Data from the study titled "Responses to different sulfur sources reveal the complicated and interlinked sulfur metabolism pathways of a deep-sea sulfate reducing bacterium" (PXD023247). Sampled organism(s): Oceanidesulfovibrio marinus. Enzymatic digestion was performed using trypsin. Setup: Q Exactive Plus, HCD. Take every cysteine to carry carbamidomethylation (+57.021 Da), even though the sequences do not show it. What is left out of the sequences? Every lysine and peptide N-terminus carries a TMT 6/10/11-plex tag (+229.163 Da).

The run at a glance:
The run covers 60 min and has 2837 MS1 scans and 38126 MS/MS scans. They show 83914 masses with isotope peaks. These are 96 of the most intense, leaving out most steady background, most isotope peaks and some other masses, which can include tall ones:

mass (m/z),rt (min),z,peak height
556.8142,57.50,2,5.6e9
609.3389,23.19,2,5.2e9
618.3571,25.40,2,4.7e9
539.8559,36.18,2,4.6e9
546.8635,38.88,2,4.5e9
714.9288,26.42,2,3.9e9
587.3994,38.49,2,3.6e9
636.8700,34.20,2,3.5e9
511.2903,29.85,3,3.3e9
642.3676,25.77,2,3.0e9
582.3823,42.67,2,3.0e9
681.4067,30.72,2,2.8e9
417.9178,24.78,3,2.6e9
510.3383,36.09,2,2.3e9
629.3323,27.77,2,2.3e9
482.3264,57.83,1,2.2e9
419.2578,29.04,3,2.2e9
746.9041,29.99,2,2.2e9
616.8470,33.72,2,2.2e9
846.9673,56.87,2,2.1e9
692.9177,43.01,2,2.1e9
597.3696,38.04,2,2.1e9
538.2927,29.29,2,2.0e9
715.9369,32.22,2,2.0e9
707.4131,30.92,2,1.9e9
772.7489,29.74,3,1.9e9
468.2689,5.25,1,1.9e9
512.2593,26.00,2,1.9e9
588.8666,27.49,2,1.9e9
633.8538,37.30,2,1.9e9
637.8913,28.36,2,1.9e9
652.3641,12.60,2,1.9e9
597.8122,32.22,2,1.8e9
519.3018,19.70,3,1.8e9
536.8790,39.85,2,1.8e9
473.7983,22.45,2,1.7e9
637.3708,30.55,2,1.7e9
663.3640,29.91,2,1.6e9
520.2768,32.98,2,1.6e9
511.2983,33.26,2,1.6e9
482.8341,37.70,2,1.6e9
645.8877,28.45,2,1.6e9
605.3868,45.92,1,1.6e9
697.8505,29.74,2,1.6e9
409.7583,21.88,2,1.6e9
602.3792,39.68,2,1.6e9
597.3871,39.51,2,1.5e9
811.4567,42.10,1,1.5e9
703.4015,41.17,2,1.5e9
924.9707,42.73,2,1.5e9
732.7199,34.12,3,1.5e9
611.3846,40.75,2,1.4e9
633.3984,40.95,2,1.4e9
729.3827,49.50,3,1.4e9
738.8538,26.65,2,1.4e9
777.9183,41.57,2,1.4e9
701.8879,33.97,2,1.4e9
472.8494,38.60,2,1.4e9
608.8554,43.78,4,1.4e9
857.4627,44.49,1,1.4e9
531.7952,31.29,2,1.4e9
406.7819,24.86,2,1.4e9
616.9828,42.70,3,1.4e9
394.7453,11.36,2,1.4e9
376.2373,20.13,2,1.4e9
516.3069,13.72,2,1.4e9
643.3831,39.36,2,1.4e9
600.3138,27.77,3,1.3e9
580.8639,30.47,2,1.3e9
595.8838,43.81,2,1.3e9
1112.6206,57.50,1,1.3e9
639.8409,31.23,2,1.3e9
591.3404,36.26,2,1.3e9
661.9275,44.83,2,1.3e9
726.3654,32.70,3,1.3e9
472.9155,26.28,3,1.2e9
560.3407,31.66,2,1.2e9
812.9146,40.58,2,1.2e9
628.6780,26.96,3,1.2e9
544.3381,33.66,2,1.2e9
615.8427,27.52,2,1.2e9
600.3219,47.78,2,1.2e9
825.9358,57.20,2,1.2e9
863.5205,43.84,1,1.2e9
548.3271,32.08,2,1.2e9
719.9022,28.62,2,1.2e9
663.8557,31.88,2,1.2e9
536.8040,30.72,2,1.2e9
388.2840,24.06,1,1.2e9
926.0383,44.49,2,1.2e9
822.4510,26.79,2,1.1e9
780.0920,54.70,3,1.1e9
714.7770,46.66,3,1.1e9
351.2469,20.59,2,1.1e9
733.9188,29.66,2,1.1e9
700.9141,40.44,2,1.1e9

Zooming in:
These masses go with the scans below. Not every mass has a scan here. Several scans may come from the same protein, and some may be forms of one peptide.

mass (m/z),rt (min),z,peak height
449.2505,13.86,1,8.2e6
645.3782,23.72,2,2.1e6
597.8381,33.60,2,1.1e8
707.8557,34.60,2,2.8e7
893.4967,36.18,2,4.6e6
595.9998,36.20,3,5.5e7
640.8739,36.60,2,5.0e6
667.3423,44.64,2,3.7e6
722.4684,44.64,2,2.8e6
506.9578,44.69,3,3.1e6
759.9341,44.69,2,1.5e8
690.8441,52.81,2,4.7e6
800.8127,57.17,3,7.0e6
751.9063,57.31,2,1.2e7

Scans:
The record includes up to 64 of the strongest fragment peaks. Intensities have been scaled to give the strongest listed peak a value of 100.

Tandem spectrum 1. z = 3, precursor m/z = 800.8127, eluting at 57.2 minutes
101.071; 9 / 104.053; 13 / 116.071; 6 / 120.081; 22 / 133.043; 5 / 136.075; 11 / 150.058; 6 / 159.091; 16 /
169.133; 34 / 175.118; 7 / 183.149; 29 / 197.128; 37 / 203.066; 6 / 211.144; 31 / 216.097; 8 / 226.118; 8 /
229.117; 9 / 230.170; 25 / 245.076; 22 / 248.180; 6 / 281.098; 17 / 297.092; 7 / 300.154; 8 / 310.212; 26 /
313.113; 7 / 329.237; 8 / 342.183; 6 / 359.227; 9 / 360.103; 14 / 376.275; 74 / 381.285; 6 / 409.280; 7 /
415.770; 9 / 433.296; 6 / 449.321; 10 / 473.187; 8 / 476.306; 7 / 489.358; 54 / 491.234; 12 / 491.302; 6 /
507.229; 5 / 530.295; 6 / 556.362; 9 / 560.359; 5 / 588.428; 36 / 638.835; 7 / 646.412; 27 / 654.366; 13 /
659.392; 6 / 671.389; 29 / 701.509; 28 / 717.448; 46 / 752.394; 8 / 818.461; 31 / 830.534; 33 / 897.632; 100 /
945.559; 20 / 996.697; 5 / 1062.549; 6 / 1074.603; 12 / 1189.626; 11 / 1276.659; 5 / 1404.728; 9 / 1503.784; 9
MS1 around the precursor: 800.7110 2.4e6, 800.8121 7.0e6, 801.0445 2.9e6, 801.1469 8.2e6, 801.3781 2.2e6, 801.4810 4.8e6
Fragment annotation: 376.275 -> y1 +K; 489.358 -> y2 +L; 588.428 -> y3 +V; 701.509 -> y4 +L; 897.632 -> y6 +PV; 449.321 -> y6^2+; 996.697 -> y7 +V; 329.237 -> b1 +V; 476.306 -> b2 +F; 646.412 -> b4 +GL; 717.448 -> b5 +A; 830.534 -> b6 +L; 945.559 -> b7 +D; 1074.603 -> b8 +E; 1189.626 -> b9 +D; 1276.659 -> b10 +S; 1404.728 -> b11 +Q; 1503.784 -> b12 +V; 169.133 -> internal-VP-CO; 197.128 -> internal-VP; 203.066 -> internal-DS; 216.097 -> internal-SQ; 229.117 -> internal-LD; 245.076 -> internal-DE; 300.154 -> internal-ALD; 310.212 -> internal-PVL; 360.103 -> internal-DED; 409.280 -> internal-VPVL; 473.187 -> internal-LDED; 101.071 -> imm. Q; 120.081 -> imm. F; 230.170 -> cleaved tag
Call: VFGLALDEDSQVPVLVLK
Confidence in the match: firm, 99%
Alternative assignments: none

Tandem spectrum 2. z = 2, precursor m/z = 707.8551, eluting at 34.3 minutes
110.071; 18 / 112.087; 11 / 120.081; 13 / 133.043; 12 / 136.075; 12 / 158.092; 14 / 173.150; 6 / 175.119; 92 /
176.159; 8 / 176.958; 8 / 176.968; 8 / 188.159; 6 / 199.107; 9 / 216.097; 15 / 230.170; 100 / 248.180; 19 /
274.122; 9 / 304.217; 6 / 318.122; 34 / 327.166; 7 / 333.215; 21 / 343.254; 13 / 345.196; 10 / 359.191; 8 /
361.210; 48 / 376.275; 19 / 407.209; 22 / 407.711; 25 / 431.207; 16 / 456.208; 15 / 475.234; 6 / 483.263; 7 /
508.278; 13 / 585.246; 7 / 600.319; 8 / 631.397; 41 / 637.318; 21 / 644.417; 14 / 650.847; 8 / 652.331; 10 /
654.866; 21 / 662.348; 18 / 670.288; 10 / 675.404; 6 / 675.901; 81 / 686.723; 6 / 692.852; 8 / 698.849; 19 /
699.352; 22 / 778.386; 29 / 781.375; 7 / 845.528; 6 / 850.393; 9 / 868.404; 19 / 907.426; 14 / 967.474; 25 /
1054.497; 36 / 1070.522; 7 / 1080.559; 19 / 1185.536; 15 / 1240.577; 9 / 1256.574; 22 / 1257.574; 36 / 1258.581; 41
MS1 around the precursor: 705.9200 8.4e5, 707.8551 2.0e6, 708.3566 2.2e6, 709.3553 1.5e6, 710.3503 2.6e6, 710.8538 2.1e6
Fragment annotation: 175.119 -> y1 +R; 778.386 -> y7; 907.426 -> y8 +E; 1054.497 -> y9 +F; 361.210 -> b1 +M; 508.278 -> b2 +F; 637.318 -> b3 +E; 781.375 -> b5 +GS; 868.404 -> b6 +S; 967.474 -> b7 +V; 1080.559 -> b8 +L; 1240.577 -> b9 +C; 158.092 -> y1-NH3; 318.122 -> y2-NH3; 431.207 -> y3-NH3; 850.393 -> b6-H2O; 333.215 -> a1; 698.849 -> precursor-H2O^2+; 112.087 -> imm. R-NH3; 120.081 -> imm. F; 133.043 -> imm. C(cam); 230.170 -> cleaved tag; 699.352 -> precursor-H2O^2+ isotope
Call: MFEGSSVLCR
Confidence in the match: firm, 99%
Alternative assignments: none

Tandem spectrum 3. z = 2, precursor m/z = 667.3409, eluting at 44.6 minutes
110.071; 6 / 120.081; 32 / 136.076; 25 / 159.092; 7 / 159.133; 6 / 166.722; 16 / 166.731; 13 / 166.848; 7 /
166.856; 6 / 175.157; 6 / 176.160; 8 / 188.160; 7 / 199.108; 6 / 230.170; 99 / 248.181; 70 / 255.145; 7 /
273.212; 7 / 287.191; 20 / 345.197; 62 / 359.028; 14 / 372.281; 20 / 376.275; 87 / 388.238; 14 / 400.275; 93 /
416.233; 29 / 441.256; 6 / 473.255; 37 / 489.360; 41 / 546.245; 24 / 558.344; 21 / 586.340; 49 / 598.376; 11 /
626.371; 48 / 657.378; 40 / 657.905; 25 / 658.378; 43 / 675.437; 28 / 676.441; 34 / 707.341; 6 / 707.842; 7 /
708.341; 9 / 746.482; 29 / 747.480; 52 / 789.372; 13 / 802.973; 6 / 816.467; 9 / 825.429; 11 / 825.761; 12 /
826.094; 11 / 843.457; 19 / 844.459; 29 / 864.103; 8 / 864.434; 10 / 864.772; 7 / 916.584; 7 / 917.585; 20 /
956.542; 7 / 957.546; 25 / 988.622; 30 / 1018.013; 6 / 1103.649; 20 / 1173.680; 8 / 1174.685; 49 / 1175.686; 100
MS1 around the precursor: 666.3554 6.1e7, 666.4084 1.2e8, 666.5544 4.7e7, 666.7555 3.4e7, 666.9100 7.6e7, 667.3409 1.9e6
Fragment annotation: none
Call: no confident match
Several fragments fit a peptide of similar m/z: DAGIAWLK (2+), giving 376.275 -> y1; 416.233 -> b2; 473.255 -> b3; 489.360 -> y2; 586.340 -> b4; 657.378 -> b5; 675.437 -> y3; 746.482 -> y4; 843.457 -> b6; 916.584 -> y6; 956.542 -> b7

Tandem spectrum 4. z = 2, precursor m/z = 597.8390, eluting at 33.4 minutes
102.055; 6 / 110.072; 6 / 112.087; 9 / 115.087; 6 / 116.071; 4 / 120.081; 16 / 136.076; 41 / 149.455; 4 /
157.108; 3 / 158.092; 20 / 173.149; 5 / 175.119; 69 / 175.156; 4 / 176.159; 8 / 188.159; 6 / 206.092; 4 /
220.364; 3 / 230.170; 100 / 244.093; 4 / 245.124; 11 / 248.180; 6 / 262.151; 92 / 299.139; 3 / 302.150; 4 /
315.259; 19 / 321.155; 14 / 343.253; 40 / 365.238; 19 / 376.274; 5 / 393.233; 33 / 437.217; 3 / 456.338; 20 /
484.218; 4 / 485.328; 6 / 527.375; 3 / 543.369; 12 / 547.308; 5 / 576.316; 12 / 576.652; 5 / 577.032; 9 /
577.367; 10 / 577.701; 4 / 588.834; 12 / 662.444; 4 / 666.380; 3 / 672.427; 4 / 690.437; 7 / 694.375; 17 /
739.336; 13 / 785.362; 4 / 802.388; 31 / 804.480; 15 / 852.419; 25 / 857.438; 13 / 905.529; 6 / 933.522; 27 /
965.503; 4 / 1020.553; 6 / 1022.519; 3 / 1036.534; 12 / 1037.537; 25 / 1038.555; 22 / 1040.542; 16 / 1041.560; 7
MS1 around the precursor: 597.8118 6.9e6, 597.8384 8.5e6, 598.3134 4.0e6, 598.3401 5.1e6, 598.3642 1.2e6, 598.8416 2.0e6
Fragment annotation: 175.119 -> y1 +R; 262.151 -> y2 +S; 739.336 -> y6; 852.419 -> y7 +I; 343.253 -> b1 +I; 456.338 -> b2 +I; 543.369 -> b3 +S; 690.437 -> b4 +F; 804.480 -> b5 +N; 933.522 -> b6 +E; 1020.553 -> b7 +S; 157.108 -> y1-H2O; 158.092 -> y1-NH3; 245.124 -> y2-NH3; 672.427 -> b4-H2O; 315.259 -> a1; 662.444 -> a4; 905.529 -> a6; 588.834 -> precursor-H2O^2+; 244.093 -> internal-NE; 102.055 -> imm. E; 112.087 -> imm. R-NH3; 120.081 -> imm. F; 230.170 -> cleaved tag
Call: IISFNESR
Confidence in the match: firm, 99%
Alternative assignments: none
Looks chimeric with: YPGFYYR (2+), giving 547.308 -> b3; 694.375 -> b4; 802.388 -> y6; 857.438 -> b5

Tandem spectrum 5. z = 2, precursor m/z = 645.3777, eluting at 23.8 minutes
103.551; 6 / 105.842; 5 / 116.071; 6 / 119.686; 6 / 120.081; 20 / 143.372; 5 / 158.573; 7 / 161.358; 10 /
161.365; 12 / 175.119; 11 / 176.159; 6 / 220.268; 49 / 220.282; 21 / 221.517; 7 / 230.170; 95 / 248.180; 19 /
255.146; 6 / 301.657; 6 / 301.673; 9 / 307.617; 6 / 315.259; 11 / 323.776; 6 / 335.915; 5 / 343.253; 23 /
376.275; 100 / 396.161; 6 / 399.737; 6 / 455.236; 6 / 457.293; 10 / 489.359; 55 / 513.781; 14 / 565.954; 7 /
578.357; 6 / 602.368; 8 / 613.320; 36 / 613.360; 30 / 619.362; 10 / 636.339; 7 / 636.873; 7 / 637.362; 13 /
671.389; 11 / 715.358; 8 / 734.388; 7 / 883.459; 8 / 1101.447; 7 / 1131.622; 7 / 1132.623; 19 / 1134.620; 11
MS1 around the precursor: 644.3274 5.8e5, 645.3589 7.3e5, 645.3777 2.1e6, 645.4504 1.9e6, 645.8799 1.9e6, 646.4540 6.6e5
Fragment annotation: 376.275 -> y1 +K; 619.362 -> y3 +EN; 734.388 -> y4 +D; 343.253 -> b1 +L; 457.293 -> b2 +N; 671.389 -> b4 +VD; 315.259 -> a1; 230.170 -> cleaved tag
Call: LNVDENK
Confidence in the match: tentative, 55%
Alternative assignments: something unlisted - tentative, 45%

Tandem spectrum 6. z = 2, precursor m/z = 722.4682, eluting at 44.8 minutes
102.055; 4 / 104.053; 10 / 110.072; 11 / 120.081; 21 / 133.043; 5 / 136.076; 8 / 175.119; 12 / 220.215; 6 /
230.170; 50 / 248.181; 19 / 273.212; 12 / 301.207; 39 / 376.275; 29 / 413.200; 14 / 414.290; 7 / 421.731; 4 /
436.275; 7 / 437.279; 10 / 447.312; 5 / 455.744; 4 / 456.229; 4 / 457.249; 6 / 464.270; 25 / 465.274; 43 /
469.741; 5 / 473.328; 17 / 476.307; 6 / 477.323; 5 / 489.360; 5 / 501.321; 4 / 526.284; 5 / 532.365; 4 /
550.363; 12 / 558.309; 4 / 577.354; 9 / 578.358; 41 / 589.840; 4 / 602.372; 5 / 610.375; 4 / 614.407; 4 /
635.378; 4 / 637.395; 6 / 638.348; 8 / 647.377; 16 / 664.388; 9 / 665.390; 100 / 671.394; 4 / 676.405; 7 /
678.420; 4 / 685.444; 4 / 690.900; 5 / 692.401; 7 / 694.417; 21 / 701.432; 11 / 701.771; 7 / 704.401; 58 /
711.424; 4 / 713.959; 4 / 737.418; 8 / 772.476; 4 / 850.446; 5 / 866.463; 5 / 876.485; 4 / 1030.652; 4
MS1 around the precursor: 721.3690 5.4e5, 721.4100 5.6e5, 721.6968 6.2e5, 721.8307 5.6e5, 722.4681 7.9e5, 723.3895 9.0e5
Fragment annotation: 376.275 -> y1 +K; 532.365 -> y3 +GV; 1030.652 -> y8; 301.207 -> b1 +A; 414.290 -> b2 +I; 501.321 -> b3 +S; 614.407 -> b4 +L; 685.444 -> b5 +A; 273.212 -> a1; 473.328 -> a3; 713.959 -> precursor-NH3^2+; 230.170 -> cleaved tag
Call: AISLALNGVK
Confidence in the match: fair, 70%
Alternative assignments: something unlisted - speculative, 30%

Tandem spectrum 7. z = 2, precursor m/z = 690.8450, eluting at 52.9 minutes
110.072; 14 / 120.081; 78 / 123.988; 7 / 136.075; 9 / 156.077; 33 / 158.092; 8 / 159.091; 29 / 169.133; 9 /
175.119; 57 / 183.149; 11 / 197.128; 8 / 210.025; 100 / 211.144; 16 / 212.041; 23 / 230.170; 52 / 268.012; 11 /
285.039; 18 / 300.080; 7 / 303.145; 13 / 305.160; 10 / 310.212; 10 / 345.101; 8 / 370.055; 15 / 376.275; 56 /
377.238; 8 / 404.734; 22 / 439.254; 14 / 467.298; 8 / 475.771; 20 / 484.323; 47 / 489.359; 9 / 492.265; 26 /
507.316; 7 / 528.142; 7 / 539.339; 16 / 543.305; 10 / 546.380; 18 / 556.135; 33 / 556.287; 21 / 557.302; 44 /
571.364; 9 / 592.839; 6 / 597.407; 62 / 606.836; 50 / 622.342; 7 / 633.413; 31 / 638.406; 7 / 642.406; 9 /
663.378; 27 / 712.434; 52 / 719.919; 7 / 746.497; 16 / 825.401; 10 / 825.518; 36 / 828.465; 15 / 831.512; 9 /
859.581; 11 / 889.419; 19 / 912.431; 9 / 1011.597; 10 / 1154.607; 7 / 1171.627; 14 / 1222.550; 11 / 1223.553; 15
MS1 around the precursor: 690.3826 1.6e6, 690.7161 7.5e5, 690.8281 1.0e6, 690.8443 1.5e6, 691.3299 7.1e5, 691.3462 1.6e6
Fragment annotation: 175.119 -> y1 +R; 556.287 -> y4 +SFF; 889.419 -> y7 +FGE; 377.238 -> b1 +F; 492.265 -> b2 +D; 825.401 -> b5 +FGE; 912.431 -> b6 +S; 158.092 -> y1-NH3; 305.160 -> y2-NH3; 120.081 -> imm. F; 230.170 -> cleaved tag
Call: FDFGESFFR
Confidence in the match: firm, 99%
Alternative assignments: none

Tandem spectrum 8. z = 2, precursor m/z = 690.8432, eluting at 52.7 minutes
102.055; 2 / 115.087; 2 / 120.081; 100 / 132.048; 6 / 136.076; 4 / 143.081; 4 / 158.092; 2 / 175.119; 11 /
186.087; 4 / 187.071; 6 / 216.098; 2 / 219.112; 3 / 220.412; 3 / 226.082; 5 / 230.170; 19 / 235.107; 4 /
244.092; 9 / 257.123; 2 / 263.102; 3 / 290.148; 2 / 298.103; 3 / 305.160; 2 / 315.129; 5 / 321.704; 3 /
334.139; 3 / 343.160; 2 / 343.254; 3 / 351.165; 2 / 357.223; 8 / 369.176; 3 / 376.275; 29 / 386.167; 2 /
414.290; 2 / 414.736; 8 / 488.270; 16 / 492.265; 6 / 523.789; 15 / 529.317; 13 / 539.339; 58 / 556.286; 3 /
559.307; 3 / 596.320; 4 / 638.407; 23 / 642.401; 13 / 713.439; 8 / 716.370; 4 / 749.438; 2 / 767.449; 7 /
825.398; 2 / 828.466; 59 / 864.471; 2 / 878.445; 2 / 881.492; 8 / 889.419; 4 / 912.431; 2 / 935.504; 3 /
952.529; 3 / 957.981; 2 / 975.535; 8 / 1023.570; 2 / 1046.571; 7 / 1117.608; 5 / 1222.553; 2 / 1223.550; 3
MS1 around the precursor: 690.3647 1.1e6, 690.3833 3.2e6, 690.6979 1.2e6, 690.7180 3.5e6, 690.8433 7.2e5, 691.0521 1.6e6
Same precursor as scan 7 and at about the same time. The peaks in common include that scan's b2, b5, b6, y1, y4 and y7.
Fragment annotation: 175.119 -> y1 +R; 556.286 -> y4 +SFF; 889.419 -> y7 +FGE; 492.265 -> b2 +FD; 825.398 -> b5 +FGE; 912.431 -> b6 +S; 158.092 -> y1-NH3; 305.160 -> y2-NH3; 334.139 -> internal-FGE; 102.055 -> imm. E; 120.081 -> imm. F; 230.170 -> cleaved tag
Call: FDFGESFFR
Confidence in the match: firm, 98%
Alternative assignments: none

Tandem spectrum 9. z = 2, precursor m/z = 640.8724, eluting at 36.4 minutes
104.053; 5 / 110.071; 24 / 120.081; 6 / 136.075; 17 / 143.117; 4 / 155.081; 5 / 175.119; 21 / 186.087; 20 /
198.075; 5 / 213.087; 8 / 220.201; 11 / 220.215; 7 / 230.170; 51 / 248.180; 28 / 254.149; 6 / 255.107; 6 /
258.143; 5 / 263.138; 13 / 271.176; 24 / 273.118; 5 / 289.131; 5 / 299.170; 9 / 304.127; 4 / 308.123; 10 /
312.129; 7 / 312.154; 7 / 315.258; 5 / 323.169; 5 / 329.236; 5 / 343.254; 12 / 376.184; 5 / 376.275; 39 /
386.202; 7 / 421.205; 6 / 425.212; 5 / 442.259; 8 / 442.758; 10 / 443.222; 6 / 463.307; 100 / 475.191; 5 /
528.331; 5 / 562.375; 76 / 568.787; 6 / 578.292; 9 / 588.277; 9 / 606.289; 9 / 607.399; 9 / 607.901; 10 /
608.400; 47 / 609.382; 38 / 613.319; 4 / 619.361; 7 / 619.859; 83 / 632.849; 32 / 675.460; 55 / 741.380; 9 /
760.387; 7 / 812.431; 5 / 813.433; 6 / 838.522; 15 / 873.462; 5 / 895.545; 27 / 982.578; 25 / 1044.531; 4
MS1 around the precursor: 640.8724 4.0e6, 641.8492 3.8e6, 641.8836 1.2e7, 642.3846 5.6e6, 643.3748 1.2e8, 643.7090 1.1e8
Fragment annotation: none
Call: no peptide assigned

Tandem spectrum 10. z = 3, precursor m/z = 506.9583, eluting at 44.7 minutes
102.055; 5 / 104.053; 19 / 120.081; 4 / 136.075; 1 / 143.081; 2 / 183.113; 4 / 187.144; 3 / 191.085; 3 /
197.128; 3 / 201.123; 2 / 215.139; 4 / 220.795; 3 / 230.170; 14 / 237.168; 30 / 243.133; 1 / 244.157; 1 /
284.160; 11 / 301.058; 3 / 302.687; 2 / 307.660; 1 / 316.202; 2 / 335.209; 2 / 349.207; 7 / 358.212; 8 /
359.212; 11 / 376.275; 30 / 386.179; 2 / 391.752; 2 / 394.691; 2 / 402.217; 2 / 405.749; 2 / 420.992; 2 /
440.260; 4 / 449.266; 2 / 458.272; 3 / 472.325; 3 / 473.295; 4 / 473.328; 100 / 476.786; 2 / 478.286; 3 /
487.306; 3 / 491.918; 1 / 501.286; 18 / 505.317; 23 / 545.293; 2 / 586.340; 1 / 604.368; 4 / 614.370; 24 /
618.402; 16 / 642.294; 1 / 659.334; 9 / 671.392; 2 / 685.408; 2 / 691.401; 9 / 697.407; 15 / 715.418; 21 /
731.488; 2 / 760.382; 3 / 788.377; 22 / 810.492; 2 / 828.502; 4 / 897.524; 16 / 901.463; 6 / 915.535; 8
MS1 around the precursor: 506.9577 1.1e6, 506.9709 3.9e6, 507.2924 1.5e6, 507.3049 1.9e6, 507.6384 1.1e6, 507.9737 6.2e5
Fragment annotation: 376.275 -> y1 +K; 505.317 -> y2 +E; 618.402 -> y3 +L; 731.488 -> y4 +L; 359.212 -> b1 +E; 545.293 -> b2 +W; 659.334 -> b3 +N; 788.377 -> b4 +E; 901.463 -> b5 +L; 487.306 -> y2-H2O; 244.157 -> y2-H2O^2+; 760.382 -> a4; 501.286 -> precursor-NH3^3+; 102.055 -> imm. E; 230.170 -> cleaved tag
Call: EWNELLEK
Confidence in the match: firm, 99%
Alternative assignments: none
Looks chimeric with: DGVLTLSMPK (3+), giving 402.217 -> b2; 473.328 -> y2; 604.368 -> y3; 614.370 -> b4; 691.401 -> y4; 715.418 -> b5; 828.502 -> b6; 915.535 -> b7

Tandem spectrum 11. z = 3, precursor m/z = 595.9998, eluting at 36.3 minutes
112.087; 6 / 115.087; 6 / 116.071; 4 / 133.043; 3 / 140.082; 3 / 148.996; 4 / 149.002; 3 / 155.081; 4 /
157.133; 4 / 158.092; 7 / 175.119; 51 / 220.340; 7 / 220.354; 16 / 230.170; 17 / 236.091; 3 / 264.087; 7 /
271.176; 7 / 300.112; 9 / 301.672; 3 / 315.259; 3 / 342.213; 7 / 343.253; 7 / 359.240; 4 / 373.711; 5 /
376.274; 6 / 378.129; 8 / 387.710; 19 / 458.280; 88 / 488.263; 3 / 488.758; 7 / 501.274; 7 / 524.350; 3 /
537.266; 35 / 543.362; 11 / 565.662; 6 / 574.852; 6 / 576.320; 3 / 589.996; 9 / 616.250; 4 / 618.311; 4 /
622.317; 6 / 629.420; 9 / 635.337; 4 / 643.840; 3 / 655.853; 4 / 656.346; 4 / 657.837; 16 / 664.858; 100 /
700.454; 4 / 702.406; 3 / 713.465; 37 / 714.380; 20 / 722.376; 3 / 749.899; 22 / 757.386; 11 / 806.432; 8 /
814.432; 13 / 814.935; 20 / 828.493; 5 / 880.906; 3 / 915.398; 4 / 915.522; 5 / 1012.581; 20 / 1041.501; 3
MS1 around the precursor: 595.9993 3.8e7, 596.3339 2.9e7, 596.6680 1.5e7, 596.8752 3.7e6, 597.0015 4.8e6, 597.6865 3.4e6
Fragment annotation: 175.119 -> y1 +R; 359.240 -> y3 +AL; 543.362 -> y5 +AL; 713.465 -> y7 +GI; 828.493 -> y8 +D; 915.522 -> y9 +S; 1012.581 -> y10 +P; 664.858 -> y12^2+ +CR; 722.376 -> y13^2+ +D; 343.253 -> b1 +I; 458.280 -> b2 +D; 618.311 -> b3 +C; 387.710 -> b4^2+ +R; 537.266 -> b7^2+ +PSD; 622.317 -> b9^2+ +GI; 657.837 -> b10^2+ +A; 714.380 -> b11^2+ +L; 749.899 -> b12^2+ +A; 806.432 -> b13^2+ +L; 158.092 -> y1-NH3; 271.176 -> y2-NH3; 342.213 -> y3-NH3; 655.853 -> y12-H2O^2+; 656.346 -> y12-NH3^2+; 757.386 -> b4-NH3; 315.259 -> a1; 589.996 -> precursor-H2O^3+; 112.087 -> imm. R-NH3; 133.043 -> imm. C(cam); 230.170 -> cleaved tag
Call: IDCRPSDGIALALR
Confidence in the match: firm, 99%
Alternative assignments: none

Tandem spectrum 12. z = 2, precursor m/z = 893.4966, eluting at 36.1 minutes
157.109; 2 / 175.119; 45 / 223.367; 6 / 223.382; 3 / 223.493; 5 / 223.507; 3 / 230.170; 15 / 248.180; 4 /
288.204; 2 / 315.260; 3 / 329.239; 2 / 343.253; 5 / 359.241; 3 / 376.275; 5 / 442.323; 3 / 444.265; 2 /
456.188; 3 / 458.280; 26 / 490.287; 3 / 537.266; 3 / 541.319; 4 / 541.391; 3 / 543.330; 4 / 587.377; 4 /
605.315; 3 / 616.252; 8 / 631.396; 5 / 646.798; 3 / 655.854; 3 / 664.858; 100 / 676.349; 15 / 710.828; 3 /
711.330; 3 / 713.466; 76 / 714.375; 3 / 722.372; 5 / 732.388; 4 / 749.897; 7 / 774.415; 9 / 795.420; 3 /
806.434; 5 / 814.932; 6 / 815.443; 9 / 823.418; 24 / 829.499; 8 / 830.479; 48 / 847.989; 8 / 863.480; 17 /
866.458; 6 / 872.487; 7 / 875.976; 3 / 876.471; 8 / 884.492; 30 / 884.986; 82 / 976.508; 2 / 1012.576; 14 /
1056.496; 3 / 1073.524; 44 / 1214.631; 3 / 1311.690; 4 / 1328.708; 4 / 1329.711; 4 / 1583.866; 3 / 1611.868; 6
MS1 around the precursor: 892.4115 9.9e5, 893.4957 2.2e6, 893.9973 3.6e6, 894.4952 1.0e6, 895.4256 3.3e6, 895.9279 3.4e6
Same neutral mass as scan 11, in a different charge state and at about the same time. Recurring here: scan 11's b12^2+, b13^2+, y1, y3, y7, y10, y12^2+ and y13^2+.
Fragment annotation: 175.119 -> y1 +R; 288.204 -> y2 +L; 359.241 -> y3 +A; 713.466 -> y7; 1012.576 -> y10 +PSD; 1328.708 -> y12 +CR; 664.858 -> y12^2+; 722.372 -> y13^2+ +D; 343.253 -> b1 +I; 458.280 -> b2 +D; 774.415 -> b4 +CR; 1073.524 -> b7 +PSD; 537.266 -> b7^2+; 714.375 -> b11^2+; 749.897 -> b12^2+ +A; 1611.868 -> b13 +L; 806.434 -> b13^2+; 157.109 -> y1-H2O; 1311.690 -> y12-NH3; 655.854 -> y12-H2O^2+; 1056.496 -> b7-NH3; 315.260 -> a1; 1583.866 -> a13; 884.492 -> precursor-H2O^2+; 884.986 -> precursor-NH3^2+; 230.170 -> cleaved tag; 1329.711 -> y12 isotope
Call: IDCRPSDGIALALR
Confidence in the match: firm, 99%
Alternative assignments: none

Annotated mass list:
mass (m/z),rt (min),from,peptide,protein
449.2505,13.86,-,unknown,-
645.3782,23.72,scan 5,LNVDENK (uncertain),"Bifunctional nuclease family protein (A0A6P1ZKL3), if the peptide is right"
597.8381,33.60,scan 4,IISFNESR,CpsD/CapB family tyrosine-protein kinase (A0A6P1ZEB1)
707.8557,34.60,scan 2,MFEGSSVLCR,CpsD/CapB family tyrosine-protein kinase (A0A6P1ZEB1)
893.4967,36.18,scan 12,IDCRPSDGIALALR,Bifunctional nuclease family protein (A0A6P1ZKL3)
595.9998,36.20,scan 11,IDCRPSDGIALALR,Bifunctional nuclease family protein (A0A6P1ZKL3)
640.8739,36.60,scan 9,unknown,-
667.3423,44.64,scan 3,unknown,-
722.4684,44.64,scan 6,AISLALNGVK (uncertain),"Bifunctional nuclease family protein (A0A6P1ZKL3), if the peptide is right"
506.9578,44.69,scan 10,EWNELLEK,Bifunctional nuclease family protein (A0A6P1ZKL3)
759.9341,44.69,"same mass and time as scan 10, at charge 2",EWNELLEK,Bifunctional nuclease family protein (A0A6P1ZKL3)
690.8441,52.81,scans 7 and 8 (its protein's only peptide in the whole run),FDFGESFFR,Microcin ABC transporter permease (A0A6P1ZID1) (rests on one peptide)
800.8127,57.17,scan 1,VFGLALDEDSQVPVLVLK,Bifunctional nuclease family protein (A0A6P1ZKL3)
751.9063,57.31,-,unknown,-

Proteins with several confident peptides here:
- Scans 1, 10, 11 and 12: 3 peptides of Bifunctional nuclease family protein (DQK91_09410, A0A6P1ZKL3). These scans cover residues 6-23, 100-113 and 147-154 of its 164 residues. Scans 5 and 6 may belong here too.
- Scans 2 and 4: 2 peptides of CpsD/CapB family tyrosine-protein kinase (DQK91_16275, A0A6P1ZEB1). These scans cover residues 66-83 of its 241 residues.